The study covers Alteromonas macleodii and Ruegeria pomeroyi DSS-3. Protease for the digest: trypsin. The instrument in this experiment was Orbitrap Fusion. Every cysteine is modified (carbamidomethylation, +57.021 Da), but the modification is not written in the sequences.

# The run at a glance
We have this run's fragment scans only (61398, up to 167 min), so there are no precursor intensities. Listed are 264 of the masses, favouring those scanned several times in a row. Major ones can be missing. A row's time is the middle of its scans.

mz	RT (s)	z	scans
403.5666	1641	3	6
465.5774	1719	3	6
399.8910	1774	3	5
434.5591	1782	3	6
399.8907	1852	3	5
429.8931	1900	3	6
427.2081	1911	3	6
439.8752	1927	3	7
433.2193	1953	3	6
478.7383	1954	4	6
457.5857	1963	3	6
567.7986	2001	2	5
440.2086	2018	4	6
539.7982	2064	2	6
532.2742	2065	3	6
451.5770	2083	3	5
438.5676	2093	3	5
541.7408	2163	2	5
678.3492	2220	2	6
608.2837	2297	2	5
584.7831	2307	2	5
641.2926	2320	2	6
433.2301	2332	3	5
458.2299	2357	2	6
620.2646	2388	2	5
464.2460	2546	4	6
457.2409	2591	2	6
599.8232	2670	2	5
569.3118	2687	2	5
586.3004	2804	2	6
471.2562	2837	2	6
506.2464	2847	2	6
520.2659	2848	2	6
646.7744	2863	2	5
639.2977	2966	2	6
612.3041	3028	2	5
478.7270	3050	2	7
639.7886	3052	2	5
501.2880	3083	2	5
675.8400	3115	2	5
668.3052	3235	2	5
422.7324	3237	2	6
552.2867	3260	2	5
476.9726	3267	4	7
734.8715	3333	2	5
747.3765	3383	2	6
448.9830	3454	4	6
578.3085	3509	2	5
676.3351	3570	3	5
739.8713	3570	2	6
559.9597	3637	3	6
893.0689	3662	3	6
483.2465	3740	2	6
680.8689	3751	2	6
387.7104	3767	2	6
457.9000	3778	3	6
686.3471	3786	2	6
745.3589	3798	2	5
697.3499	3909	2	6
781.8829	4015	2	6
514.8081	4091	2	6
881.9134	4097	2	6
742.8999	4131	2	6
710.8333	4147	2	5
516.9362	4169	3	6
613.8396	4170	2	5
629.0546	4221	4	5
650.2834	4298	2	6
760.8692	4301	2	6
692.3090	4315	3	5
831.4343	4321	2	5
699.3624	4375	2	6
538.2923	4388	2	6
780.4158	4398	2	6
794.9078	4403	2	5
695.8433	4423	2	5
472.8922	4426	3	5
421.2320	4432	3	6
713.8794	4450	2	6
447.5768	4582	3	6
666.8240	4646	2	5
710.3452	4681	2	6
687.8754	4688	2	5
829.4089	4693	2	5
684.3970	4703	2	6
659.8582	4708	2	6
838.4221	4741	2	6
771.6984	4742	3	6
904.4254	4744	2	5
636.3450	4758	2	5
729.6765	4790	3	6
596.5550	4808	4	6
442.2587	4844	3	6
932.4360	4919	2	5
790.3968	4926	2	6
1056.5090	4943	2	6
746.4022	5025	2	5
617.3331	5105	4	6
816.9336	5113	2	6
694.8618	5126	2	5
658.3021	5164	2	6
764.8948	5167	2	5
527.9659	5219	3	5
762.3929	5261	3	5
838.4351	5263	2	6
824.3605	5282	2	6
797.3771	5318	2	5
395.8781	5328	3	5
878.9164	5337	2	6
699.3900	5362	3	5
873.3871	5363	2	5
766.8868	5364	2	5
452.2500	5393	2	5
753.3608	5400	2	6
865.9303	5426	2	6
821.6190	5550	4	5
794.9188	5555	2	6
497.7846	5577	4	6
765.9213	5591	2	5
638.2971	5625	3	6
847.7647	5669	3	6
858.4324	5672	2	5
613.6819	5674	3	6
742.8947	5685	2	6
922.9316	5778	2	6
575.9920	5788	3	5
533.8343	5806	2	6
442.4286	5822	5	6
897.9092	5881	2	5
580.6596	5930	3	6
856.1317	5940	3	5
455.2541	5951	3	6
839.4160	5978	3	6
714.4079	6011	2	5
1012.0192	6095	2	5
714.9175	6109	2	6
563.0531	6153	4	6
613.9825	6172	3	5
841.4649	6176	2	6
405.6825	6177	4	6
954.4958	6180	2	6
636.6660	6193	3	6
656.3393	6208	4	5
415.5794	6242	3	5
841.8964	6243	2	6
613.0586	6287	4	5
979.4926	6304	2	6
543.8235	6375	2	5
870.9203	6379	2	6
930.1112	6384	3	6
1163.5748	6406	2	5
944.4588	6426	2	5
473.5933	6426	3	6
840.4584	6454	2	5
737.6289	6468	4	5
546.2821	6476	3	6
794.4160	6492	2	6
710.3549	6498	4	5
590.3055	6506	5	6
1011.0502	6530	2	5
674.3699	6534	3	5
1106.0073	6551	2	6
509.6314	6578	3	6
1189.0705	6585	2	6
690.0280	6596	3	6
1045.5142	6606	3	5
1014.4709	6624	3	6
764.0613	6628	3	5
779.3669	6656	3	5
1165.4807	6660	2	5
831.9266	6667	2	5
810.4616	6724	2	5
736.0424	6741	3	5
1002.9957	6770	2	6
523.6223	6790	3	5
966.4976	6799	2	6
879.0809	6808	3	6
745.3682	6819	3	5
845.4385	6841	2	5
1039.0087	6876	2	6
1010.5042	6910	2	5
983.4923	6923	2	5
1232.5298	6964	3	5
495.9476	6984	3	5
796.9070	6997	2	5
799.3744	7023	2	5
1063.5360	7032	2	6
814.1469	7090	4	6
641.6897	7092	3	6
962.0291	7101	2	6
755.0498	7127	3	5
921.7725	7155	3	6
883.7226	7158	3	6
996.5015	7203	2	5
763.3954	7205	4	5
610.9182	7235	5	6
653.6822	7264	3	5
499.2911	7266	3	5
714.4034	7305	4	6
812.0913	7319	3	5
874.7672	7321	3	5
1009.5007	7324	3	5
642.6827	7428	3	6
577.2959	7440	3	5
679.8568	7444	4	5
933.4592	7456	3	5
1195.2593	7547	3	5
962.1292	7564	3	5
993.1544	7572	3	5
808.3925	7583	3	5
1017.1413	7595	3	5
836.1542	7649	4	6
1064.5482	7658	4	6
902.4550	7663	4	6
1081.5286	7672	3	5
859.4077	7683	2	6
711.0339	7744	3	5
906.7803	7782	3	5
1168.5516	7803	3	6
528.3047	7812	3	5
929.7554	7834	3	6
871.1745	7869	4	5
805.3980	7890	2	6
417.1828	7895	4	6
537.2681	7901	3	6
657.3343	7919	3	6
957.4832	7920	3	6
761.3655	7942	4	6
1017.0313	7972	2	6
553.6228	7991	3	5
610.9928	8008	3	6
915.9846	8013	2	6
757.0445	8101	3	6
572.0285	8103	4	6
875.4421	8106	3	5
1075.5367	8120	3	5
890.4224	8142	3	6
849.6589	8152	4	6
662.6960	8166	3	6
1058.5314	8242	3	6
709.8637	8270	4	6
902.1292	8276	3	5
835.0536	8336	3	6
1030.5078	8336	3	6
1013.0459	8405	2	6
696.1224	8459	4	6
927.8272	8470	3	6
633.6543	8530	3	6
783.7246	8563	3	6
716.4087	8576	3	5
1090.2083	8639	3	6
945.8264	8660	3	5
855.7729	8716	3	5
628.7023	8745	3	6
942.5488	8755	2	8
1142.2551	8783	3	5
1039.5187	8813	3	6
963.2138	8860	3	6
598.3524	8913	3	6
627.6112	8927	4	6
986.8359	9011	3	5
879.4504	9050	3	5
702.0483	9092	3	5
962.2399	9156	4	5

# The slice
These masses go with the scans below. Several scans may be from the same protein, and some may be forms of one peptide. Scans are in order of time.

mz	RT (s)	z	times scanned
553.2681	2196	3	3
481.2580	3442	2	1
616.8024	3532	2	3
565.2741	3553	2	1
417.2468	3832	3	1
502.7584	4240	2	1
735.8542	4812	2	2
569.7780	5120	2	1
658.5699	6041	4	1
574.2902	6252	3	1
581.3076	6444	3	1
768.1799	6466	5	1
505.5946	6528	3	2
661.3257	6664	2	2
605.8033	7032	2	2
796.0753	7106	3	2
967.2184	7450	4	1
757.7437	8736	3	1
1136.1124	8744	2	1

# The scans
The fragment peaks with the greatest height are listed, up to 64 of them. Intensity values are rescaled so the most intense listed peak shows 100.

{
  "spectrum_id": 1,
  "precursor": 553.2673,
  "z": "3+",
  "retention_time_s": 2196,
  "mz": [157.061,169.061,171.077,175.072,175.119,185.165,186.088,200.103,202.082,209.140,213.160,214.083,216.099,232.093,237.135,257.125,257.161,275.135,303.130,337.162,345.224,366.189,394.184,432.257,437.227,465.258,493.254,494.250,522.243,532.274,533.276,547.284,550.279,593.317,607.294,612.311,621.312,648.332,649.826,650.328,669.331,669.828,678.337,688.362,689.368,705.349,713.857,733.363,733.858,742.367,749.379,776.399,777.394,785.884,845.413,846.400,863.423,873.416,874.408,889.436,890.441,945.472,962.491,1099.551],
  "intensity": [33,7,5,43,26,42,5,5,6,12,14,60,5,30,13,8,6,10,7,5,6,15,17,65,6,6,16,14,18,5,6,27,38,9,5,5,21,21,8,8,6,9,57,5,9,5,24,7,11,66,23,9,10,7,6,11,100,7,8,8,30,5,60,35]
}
Peptide candidates: no peptide assigned

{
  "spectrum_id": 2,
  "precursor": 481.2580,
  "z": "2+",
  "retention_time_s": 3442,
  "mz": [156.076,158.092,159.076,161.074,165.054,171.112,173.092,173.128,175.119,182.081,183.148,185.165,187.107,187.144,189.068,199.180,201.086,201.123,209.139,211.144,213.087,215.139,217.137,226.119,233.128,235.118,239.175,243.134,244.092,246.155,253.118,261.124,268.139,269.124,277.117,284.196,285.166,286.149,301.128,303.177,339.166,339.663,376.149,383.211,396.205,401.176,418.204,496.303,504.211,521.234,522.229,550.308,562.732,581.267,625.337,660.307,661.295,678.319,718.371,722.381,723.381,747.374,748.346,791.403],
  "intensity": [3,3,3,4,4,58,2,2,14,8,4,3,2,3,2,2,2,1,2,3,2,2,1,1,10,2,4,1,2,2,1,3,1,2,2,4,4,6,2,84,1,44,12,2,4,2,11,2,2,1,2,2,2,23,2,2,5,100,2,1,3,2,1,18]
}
Peptide candidates:
1) AVLPYDQR, 99%
What each peak is: y1-17 (158.092), b2 (171.112), y1 (175.119), internal LP-28 (183.148), internal LP (211.144), internal PY-28 (233.128), internal DQ (244.092), internal PY (261.124), b3 (284.196), y2-18 (285.166), y2-17 (286.149), y2 (303.177), y5(2+) (339.663), internal PYD (376.149), y6(2+) (396.205), y3-17 (401.176), y3 (418.204), internal PYDQ (504.211), y4 (581.267), y5-18 (660.307), y5-17 (661.295), y5 (678.319), y6 (791.403)

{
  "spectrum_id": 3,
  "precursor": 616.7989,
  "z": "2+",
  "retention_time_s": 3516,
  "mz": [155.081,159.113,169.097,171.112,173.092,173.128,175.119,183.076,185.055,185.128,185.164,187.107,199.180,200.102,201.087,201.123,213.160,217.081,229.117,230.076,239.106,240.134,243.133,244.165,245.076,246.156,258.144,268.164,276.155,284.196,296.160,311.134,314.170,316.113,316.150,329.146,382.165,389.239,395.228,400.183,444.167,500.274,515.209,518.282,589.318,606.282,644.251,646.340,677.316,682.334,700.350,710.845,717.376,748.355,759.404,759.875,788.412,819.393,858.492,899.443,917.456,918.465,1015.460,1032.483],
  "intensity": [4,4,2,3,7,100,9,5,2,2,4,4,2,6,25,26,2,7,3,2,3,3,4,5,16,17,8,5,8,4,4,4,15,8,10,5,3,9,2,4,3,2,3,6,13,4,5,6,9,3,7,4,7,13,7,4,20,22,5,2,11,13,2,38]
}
Peptide candidates:
1) SLDEAQAEIEK, 90%
What each peak is: a2 (173.128), internal AQ (200.102), b2 (201.123), internal DE-28 (217.081), internal LD (229.117), internal EI (243.133), internal DE (245.076), y2-18 (258.144), y2 (276.155), internal EAQ-18 (311.134), internal DEA (316.113), b3 (316.150), internal EAQ (329.146), y3 (389.239), internal EAQA (400.183), y4-18 (500.274), y4 (518.282), y5 (589.318), y6-17 (700.350), y6 (717.376), y7 (788.412), y8-18 (899.443), y8 (917.456), y9-17 (1015.460), y9 (1032.483)
Probably mixed in: EALVAAATSGDAR (2+, m/z 616.32): y1 (175.119), b2 (201.087), y2 (246.156), b3 (314.170), y6 (606.282), y7 (677.316), y8 (748.355), y9 (819.393), y10 (918.465)

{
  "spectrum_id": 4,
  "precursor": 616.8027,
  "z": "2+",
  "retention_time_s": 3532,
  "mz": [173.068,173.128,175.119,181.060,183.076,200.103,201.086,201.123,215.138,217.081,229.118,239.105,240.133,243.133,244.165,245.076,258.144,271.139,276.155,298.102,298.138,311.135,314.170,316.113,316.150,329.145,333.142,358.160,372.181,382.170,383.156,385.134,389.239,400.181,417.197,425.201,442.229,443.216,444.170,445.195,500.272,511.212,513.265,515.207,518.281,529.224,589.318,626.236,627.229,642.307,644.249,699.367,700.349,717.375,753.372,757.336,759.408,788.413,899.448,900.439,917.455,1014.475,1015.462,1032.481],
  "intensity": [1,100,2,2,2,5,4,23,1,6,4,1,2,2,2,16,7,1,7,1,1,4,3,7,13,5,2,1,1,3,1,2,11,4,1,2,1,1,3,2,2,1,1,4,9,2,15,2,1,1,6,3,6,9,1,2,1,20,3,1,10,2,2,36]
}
The same precursor as scan 3 and at about the same time. Shared peaks include scan 3's y2, y3, y4, y5, y6, y7, y8 and y9.
Peptide candidates:
1) SLDEAQAEIEK, 99%
What each peak is: a2 (173.128), internal EA-18 (183.076), internal AQ (200.103), internal EA (201.086), b2 (201.123), internal EI-28 (215.138), internal DE-28 (217.081), internal LD (229.118), internal EI (243.133), internal DE (245.076), y2-18 (258.144), internal AQA (271.139), y2 (276.155), internal DEA-18 (298.102), b3-18 (298.138), internal EAQ-18 (311.135), internal AEI (314.170), internal DEA (316.113), b3 (316.150), internal EAQ (329.145), internal LDE (358.160), y3 (389.239), internal EAQA (400.181), a4 (417.197), internal QAEI (442.229), internal AEIE (443.216), internal DEAQ (444.170), b4 (445.195), y4-18 (500.272), y4 (518.281), y5 (589.318), y6-18 (699.367), y6-17 (700.349), y6 (717.375), y7 (788.413), y8-18 (899.448), y8 (917.455), y9-18 (1014.475), y9-17 (1015.462), y9 (1032.481)

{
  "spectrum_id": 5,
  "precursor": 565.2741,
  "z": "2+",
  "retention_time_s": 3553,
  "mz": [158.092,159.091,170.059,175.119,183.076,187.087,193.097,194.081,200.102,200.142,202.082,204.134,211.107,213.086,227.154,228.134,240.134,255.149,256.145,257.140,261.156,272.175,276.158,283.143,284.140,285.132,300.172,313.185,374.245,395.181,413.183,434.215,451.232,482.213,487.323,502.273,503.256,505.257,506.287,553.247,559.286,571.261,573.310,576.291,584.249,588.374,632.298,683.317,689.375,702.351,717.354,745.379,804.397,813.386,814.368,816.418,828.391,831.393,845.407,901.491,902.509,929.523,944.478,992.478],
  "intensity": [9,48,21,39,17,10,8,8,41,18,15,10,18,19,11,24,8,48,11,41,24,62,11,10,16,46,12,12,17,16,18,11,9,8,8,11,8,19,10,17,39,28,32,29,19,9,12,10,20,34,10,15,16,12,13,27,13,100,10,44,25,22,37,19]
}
Peptide candidates:
1) HFQSAPWEK, 99%
What each peak is: immonium W (159.091), a2 (257.140), y2 (276.158), b2 (285.132), b3-18 (395.181), internal PWE (413.183), b4-18 (482.213), b5-18 (553.247), y4 (559.286), b5 (571.261), y6 (717.354), y7-17 (828.391), y7 (845.407), y8 (992.478)
Probably mixed in: NDPDLAAGMAR (2+, m/z 565.77): y1 (175.119), y4 (434.215), y5 (505.257), y6 (576.291), y7 (689.375), y8 (804.397)

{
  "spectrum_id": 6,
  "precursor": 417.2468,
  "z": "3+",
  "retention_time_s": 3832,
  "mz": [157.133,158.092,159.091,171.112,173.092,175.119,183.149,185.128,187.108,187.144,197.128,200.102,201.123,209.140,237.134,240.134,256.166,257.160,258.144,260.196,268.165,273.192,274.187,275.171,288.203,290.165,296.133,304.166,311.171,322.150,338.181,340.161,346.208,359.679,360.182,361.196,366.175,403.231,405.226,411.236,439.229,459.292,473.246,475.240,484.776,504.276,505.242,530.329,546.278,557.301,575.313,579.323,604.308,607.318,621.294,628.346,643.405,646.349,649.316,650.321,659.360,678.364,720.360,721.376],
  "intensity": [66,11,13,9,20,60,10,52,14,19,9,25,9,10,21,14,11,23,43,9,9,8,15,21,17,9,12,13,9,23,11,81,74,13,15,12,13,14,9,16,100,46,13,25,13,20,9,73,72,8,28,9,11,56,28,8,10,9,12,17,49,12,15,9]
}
Peptide candidates:
1) TTHVPAIALAQK, 99%
What each peak is: internal AIA (256.166), y2-18 (257.160), y2-17 (258.144), internal VPA (268.165), y2 (275.171), b6(2+) (304.166), b3-18 (322.150), internal THV (338.181), b3 (340.161), y3 (346.208), internal HVPA (405.226), a4 (411.236), b4 (439.229), y4 (459.292), y5 (530.329), a6 (579.323), b6 (607.318)

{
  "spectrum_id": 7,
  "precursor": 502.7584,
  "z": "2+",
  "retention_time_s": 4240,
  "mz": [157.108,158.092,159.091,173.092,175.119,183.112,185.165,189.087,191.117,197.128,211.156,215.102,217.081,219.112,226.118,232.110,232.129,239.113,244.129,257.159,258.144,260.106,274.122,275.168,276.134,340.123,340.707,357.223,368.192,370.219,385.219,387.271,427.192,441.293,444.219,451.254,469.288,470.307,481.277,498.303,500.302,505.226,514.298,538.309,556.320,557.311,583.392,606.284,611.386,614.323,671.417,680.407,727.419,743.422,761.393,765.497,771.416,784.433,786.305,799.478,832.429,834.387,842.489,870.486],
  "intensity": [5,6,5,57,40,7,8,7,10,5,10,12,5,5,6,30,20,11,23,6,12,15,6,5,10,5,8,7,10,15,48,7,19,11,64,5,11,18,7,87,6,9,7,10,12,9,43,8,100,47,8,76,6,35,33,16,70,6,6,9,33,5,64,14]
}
Peptide candidates:
1) TAAFGIPGDR, 90%
What each peak is: y1-18 (157.108), y1-17 (158.092), b2 (173.092), y1 (175.119), b3-18 (226.118), b3 (244.129), internal AFG (276.134), y4-17 (427.192), y4 (444.219), y6 (614.323), y7 (761.393), y8 (832.429)
Probably mixed in: RVEIICVN (2+, m/z 501.77): y2 (232.129), b3 (385.219), b4 (498.303), b5 (611.386), b6 (771.416), b7 (870.486)

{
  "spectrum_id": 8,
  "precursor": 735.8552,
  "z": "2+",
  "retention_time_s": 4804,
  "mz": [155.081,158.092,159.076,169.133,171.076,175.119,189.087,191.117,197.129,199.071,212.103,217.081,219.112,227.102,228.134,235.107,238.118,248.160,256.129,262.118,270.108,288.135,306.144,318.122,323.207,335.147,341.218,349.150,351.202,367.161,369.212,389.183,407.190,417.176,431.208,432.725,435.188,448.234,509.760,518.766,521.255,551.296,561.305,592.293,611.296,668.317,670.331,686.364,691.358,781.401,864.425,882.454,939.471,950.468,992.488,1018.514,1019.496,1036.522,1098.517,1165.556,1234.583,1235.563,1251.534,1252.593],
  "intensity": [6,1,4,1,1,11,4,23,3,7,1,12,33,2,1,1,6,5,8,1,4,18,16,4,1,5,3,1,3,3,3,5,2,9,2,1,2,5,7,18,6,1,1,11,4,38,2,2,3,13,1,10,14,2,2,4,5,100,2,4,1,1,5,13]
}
Peptide candidates:
1) FASEPGTIGYICR, 99%
What each peak is: internal PG (155.081), y1-17 (158.092), internal AS (159.076), y1 (175.119), internal SE-28 (189.087), a2 (191.117), internal SE-18 (199.071), internal SE (217.081), b2 (219.112), internal EP (227.102), internal PGT-18 (238.118), internal PGT (256.129), b3-18 (288.135), b3 (306.144), y2-17 (318.122), y2 (335.147), internal PGTI (369.212), a4 (407.190), b4-18 (417.176), y3-17 (431.208), y7-18(2+) (432.725), b4 (435.188), y3 (448.234), y9-18(2+) (509.760), y9(2+) (518.766), y4 (611.296), y5 (668.317), y6 (781.401), y7 (882.454), y8 (939.471), y9-18 (1018.514), y9-17 (1019.496), y9 (1036.522), y10 (1165.556), y11-18 (1234.583), y11-17 (1235.563), y11 (1252.593)

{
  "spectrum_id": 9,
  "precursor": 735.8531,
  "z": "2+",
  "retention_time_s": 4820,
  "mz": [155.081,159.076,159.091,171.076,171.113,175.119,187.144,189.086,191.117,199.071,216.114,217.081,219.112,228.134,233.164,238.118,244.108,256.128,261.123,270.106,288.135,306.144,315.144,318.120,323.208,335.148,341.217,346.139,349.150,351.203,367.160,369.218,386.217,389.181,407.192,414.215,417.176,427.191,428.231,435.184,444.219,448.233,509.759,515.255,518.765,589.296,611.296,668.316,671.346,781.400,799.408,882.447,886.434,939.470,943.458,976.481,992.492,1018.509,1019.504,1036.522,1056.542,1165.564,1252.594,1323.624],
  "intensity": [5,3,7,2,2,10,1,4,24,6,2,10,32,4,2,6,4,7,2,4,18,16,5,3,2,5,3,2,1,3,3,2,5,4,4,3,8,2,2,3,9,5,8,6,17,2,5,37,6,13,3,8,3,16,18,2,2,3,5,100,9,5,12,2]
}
The same precursor as scan 8 and at about the same time. The peaks in common include that scan's y5, y6, y7, y8, y9, y9(2+), y10 and y11.
Peptide candidates:
1) FASEPGTIGYICR, 99%
What each peak is: internal PG (155.081), internal AS (159.076), internal IG (171.113), y1 (175.119), internal SE-28 (189.086), a2 (191.117), internal SE-18 (199.071), internal SE (217.081), b2 (219.112), internal PGT-18 (238.118), internal PGT (256.128), b3-18 (288.135), b3 (306.144), y2-17 (318.120), y2 (335.148), a4 (407.192), b4-18 (417.176), b4 (435.184), y3 (448.233), y9-18(2+) (509.759), y9(2+) (518.765), internal PGTIGY (589.296), y4 (611.296), y5 (668.316), y6 (781.400), y7 (882.447), y8 (939.470), y9-18 (1018.509), y9-17 (1019.504), y9 (1036.522), y10 (1165.564), y11 (1252.594), y12 (1323.624)

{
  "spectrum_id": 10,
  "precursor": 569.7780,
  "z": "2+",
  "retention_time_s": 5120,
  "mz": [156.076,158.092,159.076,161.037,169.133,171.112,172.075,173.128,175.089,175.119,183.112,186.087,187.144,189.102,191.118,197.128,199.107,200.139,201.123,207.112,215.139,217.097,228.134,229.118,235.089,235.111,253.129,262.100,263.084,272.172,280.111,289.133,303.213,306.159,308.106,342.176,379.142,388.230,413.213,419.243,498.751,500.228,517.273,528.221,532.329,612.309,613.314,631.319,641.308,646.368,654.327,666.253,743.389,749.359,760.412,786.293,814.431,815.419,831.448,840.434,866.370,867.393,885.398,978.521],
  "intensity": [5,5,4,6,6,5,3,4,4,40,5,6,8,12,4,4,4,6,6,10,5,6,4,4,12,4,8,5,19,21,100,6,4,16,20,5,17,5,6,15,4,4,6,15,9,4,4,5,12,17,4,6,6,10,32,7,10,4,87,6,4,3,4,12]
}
Peptide candidates:
1) CFANNLIMR, 99%
What each peak is: y1-17 (158.092), y1 (175.119), internal AN (186.087), internal NL-28 (200.139), internal NL (228.134), a2 (280.111), y2-17 (289.133), y2 (306.159), b2 (308.106), internal NNL (342.176), b3 (379.142), internal ANNL (413.213), y3 (419.243), y4 (532.329), y5 (646.368), y6-17 (743.389), y6 (760.412), y7 (831.448), y8 (978.521)

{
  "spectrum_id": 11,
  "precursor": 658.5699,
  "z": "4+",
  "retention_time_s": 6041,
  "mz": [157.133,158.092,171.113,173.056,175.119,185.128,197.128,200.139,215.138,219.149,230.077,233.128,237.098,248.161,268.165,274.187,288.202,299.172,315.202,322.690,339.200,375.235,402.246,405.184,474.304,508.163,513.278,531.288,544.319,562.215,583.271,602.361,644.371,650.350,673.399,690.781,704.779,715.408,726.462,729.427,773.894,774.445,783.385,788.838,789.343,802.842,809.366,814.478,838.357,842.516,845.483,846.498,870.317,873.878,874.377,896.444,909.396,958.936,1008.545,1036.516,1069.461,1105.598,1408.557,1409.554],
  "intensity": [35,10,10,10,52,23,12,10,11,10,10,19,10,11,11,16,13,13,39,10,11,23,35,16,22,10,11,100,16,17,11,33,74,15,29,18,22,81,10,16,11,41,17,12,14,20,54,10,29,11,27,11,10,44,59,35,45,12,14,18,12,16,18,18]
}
Peptide candidates:
1) DEFNHGYTYSGHPVAAAVALENLR, 90%
What each peak is: y1-17 (158.092), y1 (175.119), internal PVA (268.165), y2 (288.202), y5(2+) (322.690), internal PVAA (339.200), y3 (402.246), y4-18 (513.278), y4 (531.288), y5 (644.371), b12(2+) (704.779), y6 (715.408), b14(2+) (802.842), y7 (814.478), b15(2+) (838.357), b16(2+) (873.878), b16(2+) iso1 (874.377), b17(2+) (909.396), b18(2+) (958.936), b12 (1408.557), b12 iso1 (1409.554)

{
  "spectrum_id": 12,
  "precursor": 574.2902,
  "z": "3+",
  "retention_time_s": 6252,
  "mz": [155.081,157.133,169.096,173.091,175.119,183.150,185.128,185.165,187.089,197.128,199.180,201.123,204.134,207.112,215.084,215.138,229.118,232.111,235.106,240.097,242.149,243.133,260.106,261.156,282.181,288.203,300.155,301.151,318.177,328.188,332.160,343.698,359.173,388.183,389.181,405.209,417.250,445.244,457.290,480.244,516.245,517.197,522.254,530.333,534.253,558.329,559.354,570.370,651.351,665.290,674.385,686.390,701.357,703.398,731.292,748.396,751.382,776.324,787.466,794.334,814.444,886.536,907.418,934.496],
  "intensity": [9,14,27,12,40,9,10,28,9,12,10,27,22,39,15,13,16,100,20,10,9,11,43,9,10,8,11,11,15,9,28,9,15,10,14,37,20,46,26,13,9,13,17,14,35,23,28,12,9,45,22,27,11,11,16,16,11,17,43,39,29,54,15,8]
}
Peptide candidates:
1) LPAYLQQLEMESNGK, 99%
What each peak is: a2 (183.150), y2 (204.134), b3 (282.181), y3-17 (301.151), y3 (318.177), internal PAY (332.160), y4-17 (388.183), y4 (405.209), a4 (417.250), b4 (445.244), y5-18 (516.245), a5 (530.333), y5 (534.253), b5 (558.329), y6 (665.290), b6 (686.390), internal PAYLQQ (701.357), y7-18 (776.324), y7 (794.334), b7 (814.444), y8 (907.418)

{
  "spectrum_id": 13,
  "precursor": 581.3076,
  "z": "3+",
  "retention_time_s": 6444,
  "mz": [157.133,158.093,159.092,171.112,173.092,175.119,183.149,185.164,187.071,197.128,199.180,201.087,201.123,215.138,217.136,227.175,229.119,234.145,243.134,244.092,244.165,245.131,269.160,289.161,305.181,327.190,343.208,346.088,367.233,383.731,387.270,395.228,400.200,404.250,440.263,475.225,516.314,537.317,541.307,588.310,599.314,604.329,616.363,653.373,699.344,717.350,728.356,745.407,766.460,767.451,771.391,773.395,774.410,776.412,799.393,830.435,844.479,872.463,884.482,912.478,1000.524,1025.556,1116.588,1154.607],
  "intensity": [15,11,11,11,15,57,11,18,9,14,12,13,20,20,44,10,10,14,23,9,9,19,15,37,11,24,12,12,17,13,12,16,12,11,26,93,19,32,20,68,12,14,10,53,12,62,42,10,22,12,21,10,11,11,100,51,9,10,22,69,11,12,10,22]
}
Peptide candidates:
1) ARELEEAILELGENR, 99%
What each peak is: y1-17 (158.093), internal LG (171.112), internal EA-28 (173.092), y1 (175.119), internal GE (187.071), internal IL-28 (199.180), internal EA (201.087), internal EL-28 (215.138), internal IL (227.175), internal EL (243.134), internal EN (244.092), y2 (289.161), b7(2+) (400.200), y4 (475.225), y5 (588.310), b5 (599.314), y6-18 (699.344), y6 (717.350), b6 (728.356), b7 (799.393), y7 (830.435), a8 (884.482), b8 (912.478), b9 (1025.556), b10 (1154.607)

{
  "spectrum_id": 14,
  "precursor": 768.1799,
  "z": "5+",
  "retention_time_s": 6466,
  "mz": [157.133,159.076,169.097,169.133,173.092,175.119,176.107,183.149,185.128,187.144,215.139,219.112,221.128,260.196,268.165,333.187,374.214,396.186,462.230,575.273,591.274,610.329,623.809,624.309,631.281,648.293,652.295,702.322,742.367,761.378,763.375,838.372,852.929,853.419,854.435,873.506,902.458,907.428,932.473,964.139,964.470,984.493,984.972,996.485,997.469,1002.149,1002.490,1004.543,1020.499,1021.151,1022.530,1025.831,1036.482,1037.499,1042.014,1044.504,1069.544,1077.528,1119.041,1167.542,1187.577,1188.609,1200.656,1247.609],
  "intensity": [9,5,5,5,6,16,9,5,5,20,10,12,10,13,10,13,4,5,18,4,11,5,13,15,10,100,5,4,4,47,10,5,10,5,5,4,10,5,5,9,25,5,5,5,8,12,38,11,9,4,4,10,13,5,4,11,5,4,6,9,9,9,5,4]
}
Peptide candidates:
1) ATITNHMPTAELQALDAAHHLHPFSANNALGEEGTR via the M+1 peak, 85%
What each peak is: internal AL-28 (157.133), internal SA (159.076), b2 (173.092), y1 (175.119), internal AL (185.128), internal TI-28 (187.144), internal TI (215.139), b3-18 (268.165), y3 (333.187), y4 (462.230), b11-18(2+) (575.273), y5 (591.274), internal PFSANN (631.281), y6 (648.293), y7 (761.378), b27(3+) (964.139), b27(3+) iso1 (964.470), b19-18(2+) (984.972), b28(3+) (1002.149), b28(3+) iso1 (1002.490), b10-18 (1020.499), b29(3+) (1025.831), b11 (1167.542), b22(2+) (1187.577)

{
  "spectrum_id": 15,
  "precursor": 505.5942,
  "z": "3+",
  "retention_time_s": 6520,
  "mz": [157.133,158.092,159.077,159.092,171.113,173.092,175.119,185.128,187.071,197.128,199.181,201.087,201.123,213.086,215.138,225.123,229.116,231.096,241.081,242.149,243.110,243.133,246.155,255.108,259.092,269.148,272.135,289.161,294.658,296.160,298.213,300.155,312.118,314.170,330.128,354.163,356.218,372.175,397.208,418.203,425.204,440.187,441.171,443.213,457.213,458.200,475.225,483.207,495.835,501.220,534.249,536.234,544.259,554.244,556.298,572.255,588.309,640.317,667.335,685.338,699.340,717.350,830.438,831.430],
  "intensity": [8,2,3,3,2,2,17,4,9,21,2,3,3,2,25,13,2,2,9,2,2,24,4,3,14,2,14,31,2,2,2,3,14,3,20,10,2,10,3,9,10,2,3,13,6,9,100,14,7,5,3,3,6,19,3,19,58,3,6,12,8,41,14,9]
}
Against scan 13, this peptide measures about 227.14 Da lighter. Shared peaks include that scan's y1, y2, y4, y5, y6 and y7. Shifted by that mass: that scan's b5 to 372.175 (b3 here), b6 to 501.220 (b4 here), b7 to 572.255 (b5 here), b8 to 685.338 (b6 here).
Peptide candidates:
1) ELEEAILELGENR, 99%
What each peak is: internal AI-28 (157.133), y1-17 (158.092), internal GE-28 (159.077), internal LG (171.113), internal EA-28 (173.092), y1 (175.119), internal AI (185.128), internal GE (187.071), internal EA (201.087), a2 (215.138), b2-18 (225.123), internal EE-28 (231.096), internal EE-18 (241.081), b2 (243.133), internal EE (259.092), y2-17 (272.135), y2 (289.161), y5(2+) (294.658), internal EAI-18 (296.160), internal AIL (298.213), internal ELG (300.155), internal EEA-18 (312.118), internal EAI (314.170), internal EEA (330.128), b3-18 (354.163), internal ILE (356.218), b3 (372.175), y3 (418.203), internal LEEA (443.213), y4-18 (457.213), y4-17 (458.200), y4 (475.225), b4-18 (483.207), b4 (501.220), a5 (544.259), b5-18 (554.244), b5 (572.255), y5 (588.309), b6 (685.338), y6-18 (699.340), y6 (717.350), y7 (830.438)

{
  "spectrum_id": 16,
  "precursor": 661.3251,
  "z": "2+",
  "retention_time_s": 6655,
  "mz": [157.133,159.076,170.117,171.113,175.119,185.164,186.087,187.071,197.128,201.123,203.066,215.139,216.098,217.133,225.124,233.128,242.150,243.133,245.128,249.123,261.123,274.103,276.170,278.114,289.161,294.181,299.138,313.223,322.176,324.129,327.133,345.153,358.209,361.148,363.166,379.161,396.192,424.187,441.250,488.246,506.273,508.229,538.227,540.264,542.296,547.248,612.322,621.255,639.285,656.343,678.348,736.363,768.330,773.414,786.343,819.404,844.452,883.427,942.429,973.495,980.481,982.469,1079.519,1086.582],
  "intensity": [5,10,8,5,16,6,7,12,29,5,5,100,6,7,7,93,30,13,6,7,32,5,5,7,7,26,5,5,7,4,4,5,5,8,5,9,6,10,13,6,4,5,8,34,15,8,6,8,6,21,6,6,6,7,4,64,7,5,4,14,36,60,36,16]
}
Peptide candidates:
1) ELPYYNTFFK, 99%
What each peak is: a2 (215.139), internal NT (216.098), b2-18 (225.124), internal PY-28 (233.128), b2 (243.133), internal TF (249.123), internal PY (261.123), y2-18 (276.170), internal YN (278.114), y2 (294.181), internal YY-28 (299.138), b3-18 (322.176), internal YY (327.133), internal NTF-18 (345.153), internal YNT-18 (361.148), internal NTF (363.166), internal YNT (379.161), internal TFF (396.192), internal PYY (424.187), y3 (441.250), internal PYYN (538.227), y8(2+) (540.264), y4 (542.296), y5 (656.343), internal PYYNTF (786.343), y6 (819.404), y7 (982.469), y8 (1079.519)

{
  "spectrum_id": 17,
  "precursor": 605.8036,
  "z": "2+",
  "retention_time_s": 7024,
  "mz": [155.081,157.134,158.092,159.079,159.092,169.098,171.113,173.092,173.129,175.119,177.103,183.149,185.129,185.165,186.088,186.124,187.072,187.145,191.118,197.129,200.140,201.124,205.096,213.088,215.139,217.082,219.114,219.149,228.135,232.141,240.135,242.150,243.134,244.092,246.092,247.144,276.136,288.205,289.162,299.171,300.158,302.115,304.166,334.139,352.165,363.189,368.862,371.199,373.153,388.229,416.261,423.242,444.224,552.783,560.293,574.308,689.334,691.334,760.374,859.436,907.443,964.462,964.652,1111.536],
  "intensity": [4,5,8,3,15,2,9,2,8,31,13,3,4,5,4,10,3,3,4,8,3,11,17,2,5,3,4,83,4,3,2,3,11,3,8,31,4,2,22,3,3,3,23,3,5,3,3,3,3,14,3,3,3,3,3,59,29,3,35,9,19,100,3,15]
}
Peptide candidates:
1) VFGFADWVGGR, 99%
What each peak is: y1-17 (158.092), immonium W (159.092), y1 (175.119), internal FG-28 (177.103), internal AD (187.072), internal FA-28 (191.118), internal FG (205.096), internal FA (219.114), a2 (219.149), y2 (232.141), b2 (247.144), internal GFA (276.136), y3 (289.162), internal DW (302.115), b3 (304.166), internal FAD (334.139), internal FGF (352.165), y4-17 (371.199), internal ADW (373.153), y4 (388.229), y5 (574.308), y6 (689.334), y7 (760.374), y8 (907.443), y9 (964.462), y10 (1111.536)

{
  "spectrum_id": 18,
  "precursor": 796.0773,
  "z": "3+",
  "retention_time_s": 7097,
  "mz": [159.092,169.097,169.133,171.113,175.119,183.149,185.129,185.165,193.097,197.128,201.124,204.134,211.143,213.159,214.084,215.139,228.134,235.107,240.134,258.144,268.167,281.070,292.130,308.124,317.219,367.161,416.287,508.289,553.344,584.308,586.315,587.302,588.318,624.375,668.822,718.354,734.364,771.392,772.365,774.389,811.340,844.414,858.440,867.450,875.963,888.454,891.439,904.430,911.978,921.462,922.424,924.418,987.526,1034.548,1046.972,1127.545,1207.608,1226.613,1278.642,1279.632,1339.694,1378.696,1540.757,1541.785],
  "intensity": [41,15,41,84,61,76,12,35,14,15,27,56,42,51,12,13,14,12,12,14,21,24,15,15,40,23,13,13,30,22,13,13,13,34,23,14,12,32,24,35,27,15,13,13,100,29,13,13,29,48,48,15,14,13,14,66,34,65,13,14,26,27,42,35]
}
Peptide candidates:
1) GLSSGYAPIGGSIVCDEVAHVIGK, 90%
What each peak is: b2 (171.113), y2 (204.134), internal IGG (228.134), b3-18 (240.134), b3 (258.144), internal PIG (268.167), internal GYA (292.130), internal SGY (308.124), y3 (317.219), y4 (416.287), y5 (553.344), y6 (624.375), y17-17(2+) (867.450), y17(2+) (875.963), y10 (1127.545), y11 (1226.613), y12 (1339.694), y15 (1540.757)

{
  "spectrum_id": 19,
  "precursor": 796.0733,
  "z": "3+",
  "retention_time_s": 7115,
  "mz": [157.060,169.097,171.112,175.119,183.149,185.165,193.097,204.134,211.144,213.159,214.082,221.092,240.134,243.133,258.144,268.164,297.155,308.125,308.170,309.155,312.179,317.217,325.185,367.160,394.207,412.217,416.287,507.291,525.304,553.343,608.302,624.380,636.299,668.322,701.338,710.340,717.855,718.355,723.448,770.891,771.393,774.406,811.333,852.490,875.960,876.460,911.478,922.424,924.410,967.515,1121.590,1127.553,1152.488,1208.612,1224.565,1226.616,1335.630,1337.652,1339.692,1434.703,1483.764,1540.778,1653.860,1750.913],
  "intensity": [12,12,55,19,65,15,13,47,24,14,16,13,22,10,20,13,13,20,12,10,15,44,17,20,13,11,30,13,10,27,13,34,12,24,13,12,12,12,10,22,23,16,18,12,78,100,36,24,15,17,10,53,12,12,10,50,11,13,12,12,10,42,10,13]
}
The same precursor as scan 18 and at about the same time. Shared peaks include that scan's y4, y5, y6, y10, y11, y12, y15 and y17(2+).
Peptide candidates:
1) GLSSGYAPIGGSIVCDEVAHVIGK, 99%
What each peak is: internal AP (169.097), b2 (171.112), internal PI-28 (183.149), internal IV-28 (185.165), internal GY-28 (193.097), y2 (204.134), internal PI (211.144), internal IV (213.159), internal GY (221.092), b3-18 (240.134), b3 (258.144), internal PIG (268.164), internal SGY (308.125), internal VAH (308.170), y3 (317.217), internal PIGG (325.185), internal PIGGS (412.217), y4 (416.287), internal PIGGSI (525.304), y5 (553.343), a7 (608.302), y6 (624.380), b7 (636.299), y7 (723.448), y15(2+) (770.891), y15(2+) iso1 (771.393), y8 (852.490), y17(2+) (875.960), y17(2+) iso1 (876.460), y18(2+) (911.478), y9 (967.515), y10 (1127.553), y11-18 (1208.612), y11 (1226.616), y12 (1339.692), y14 (1483.764), y15 (1540.778), y16 (1653.860), y17 (1750.913)

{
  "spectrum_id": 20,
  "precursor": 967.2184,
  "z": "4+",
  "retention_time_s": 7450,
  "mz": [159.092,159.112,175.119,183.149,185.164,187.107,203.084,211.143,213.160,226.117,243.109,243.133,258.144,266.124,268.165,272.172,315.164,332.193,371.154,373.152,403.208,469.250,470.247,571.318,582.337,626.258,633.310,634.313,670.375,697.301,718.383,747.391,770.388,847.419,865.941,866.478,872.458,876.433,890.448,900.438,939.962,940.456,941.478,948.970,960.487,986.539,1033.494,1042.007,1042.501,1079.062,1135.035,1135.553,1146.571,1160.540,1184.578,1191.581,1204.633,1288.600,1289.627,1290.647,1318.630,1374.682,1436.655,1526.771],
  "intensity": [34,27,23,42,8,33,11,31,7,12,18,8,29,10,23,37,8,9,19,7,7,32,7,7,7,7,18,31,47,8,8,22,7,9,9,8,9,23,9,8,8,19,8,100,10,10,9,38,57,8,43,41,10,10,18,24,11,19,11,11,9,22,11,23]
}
Peptide candidates:
1) SVAMDGTALDQAAGPIVWGEPGTN(deam)GQHAFYQLIHQGK, 80%
What each peak is: immonium W (159.092), a2 (159.112), internal PI-28 (183.149), internal IV-28 (185.164), b2 (187.107), internal AM (203.084), internal PI (211.143), internal IV (213.160), internal AGP (226.117), b3 (258.144), internal QH (266.124), internal GPI (268.165), y3-17 (315.164), y3 (332.193), internal PGTN(deam) (371.154), internal WGE (373.152), y4 (469.250), y5 (582.337), y16(2+) (900.438), y17-18(2+) (939.962), y17-17(2+) (940.456), y17(2+) (948.970), y8 (986.539), y19-17(2+) (1033.494), y19(2+) (1042.007), y19(2+) iso1 (1042.501), y20(2+) (1135.035), b12 (1160.540), y21(2+) (1184.578), y10 (1204.633), b14 (1288.600), y23(2+) (1289.627), y13 (1526.771)

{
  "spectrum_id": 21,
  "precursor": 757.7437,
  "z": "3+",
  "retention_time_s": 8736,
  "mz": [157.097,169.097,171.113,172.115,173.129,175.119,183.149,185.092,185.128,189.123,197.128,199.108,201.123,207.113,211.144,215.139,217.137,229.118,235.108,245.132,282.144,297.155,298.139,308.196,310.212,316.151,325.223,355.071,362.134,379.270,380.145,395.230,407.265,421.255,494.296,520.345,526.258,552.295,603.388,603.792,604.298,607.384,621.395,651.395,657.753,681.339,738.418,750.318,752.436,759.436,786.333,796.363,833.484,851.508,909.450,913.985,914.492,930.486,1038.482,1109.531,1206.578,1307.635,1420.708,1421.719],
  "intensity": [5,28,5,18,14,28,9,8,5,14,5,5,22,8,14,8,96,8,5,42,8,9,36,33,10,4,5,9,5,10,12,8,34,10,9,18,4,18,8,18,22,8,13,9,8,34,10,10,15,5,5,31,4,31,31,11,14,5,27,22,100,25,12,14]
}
Peptide candidates:
1) MIISPPLVITPAEIDEMFVR, 99%
What each peak is: internal SP-28 (157.097), internal PA (169.097), internal TP-28 (171.113), internal IS-28 (173.129), y1 (175.119), internal PL-28 (183.149), internal SP (185.092), internal IT-18 (197.128), internal TP (199.108), internal IS (201.123), internal PL (211.144), internal IT (215.139), a2 (217.137), internal ID (229.118), b2 (245.132), internal SPP (282.144), internal PAE (298.139), internal PPL (308.196), internal PLV (310.212), internal ISPP (395.230), internal PPLV (407.265), y3 (421.255), internal PPLVI (520.345), y4 (552.295), y10(2+) (603.792), y10(2+) iso1 (604.298), internal PPLVIT (621.395), y5 (681.339), b7 (752.436), y6 (796.363), b8-18 (833.484), b8 (851.508), y7 (909.450), y16(2+) (913.985), y16(2+) iso1 (914.492), y8 (1038.482), y9 (1109.531), y10 (1206.578), y11 (1307.635), y12 (1420.708), y12 iso1 (1421.719)

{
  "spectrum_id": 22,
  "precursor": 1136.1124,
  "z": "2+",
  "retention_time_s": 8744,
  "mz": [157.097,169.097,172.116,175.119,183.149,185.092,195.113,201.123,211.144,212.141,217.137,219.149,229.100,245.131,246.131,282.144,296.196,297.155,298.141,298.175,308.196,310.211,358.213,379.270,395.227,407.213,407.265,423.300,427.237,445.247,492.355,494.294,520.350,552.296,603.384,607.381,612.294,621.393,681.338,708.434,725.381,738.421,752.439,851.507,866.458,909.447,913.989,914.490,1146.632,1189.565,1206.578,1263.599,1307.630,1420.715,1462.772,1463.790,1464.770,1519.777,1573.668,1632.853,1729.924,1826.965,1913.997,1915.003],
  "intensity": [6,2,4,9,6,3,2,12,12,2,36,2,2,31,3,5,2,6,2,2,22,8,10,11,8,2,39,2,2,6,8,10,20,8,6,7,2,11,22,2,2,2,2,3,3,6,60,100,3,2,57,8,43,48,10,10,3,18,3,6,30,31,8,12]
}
Same neutral mass as scan 21, at another charge and at about the same time. Recurring here: scan 21's y1, y4, y5, y7, y10, y11, y12 and y16(2+).
Peptide candidates:
1) MIISPPLVITPAEIDEMFVR, 99%
What each peak is: internal SP-28 (157.097), internal PA (169.097), y1 (175.119), internal PL-28 (183.149), internal SP (185.092), internal PP (195.113), internal IS (201.123), internal PL (211.144), a2 (217.137), b2 (245.131), internal SPP (282.144), internal PAE (298.141), internal ISP (298.175), internal PPL (308.196), internal PLV (310.211), b3 (358.213), internal ISPP (395.227), internal PPLV (407.265), b4-18 (427.237), b4 (445.247), internal PPLVI (520.350), y4 (552.296), internal PPLVIT (621.393), y5 (681.338), b7 (752.439), b8 (851.507), y7 (909.447), y16(2+) (913.989), y16(2+) iso1 (914.490), y10-17 (1189.565), y10 (1206.578), y11 (1307.630), y12 (1420.715), y13 (1519.777), y14 (1632.853), y15 (1729.924), y16 (1826.965), y17 (1913.997), y17 iso1 (1915.003)

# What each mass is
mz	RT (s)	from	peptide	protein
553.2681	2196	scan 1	unlabelled	-
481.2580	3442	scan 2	AVLPYDQR	pgi
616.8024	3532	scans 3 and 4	SLDEAQAEIEK	Aminotransferase, class III (Q5LMU1)
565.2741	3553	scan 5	HFQSAPWEK	pgi
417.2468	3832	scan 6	TTHVPAIALAQK	Aminotransferase, class III (Q5LMU1)
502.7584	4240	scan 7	TAAFGIPGDR	pgi
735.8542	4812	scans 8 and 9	FASEPGTIGYICR	Aminotransferase, class III (Q5LMU1)
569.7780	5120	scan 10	CFANNLIMR	Aminotransferase, class III (Q5LMU1)
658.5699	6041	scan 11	DEFNHGYTYSGHPVAAAVALENLR	Aminotransferase, class III (Q5LMU1)
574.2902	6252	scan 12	LPAYLQQLEMESNGK	pgi
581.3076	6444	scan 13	ARELEEAILELGENR	Aminotransferase, class III (Q5LMU1)
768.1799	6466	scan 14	ATITNHMPTAELQALDAAHHLHPFSANNALGEEGTR via the M+1 peak	Aminotransferase, class III (Q5LMU1)
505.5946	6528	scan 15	ELEEAILELGENR	Aminotransferase, class III (Q5LMU1)
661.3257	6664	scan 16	ELPYYNTFFK	Aminotransferase, class III (Q5LMU1)
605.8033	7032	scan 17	VFGFADWVGGR	pgi
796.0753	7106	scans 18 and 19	GLSSGYAPIGGSIVCDEVAHVIGK	Aminotransferase, class III (Q5LMU1)
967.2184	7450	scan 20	SVAMDGTALDQAAGPIVWGEPGTN(deam)GQHAFYQLIHQGK (uncertain)	pgi, if the peptide is right
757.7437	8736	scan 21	MIISPPLVITPAEIDEMFVR	Aminotransferase, class III (Q5LMU1)
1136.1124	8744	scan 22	MIISPPLVITPAEIDEMFVR	Aminotransferase, class III (Q5LMU1)

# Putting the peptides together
- Scans 2, 5, 7, 12 and 17: 5 peptides of Glucose-6-phosphate isomerase (pgi, Q5LRS9). These scans cover residues 235-255, 288-296, 319-326 and 330-344 of its 539 residues. Scan 20 may belong here too.
- Scans 3, 4, 6, 8, 9, 10, 11, 13, 14, 15, 16, 18, 19, 21 and 22: 11 peptides of Aminotransferase, class III (SPO3471, Q5LMU1). These scans cover residues 2-37, 84-105, 207-221, 291-338, 394-406, 409-417, 423-442 and 446-456 of its 464 residues.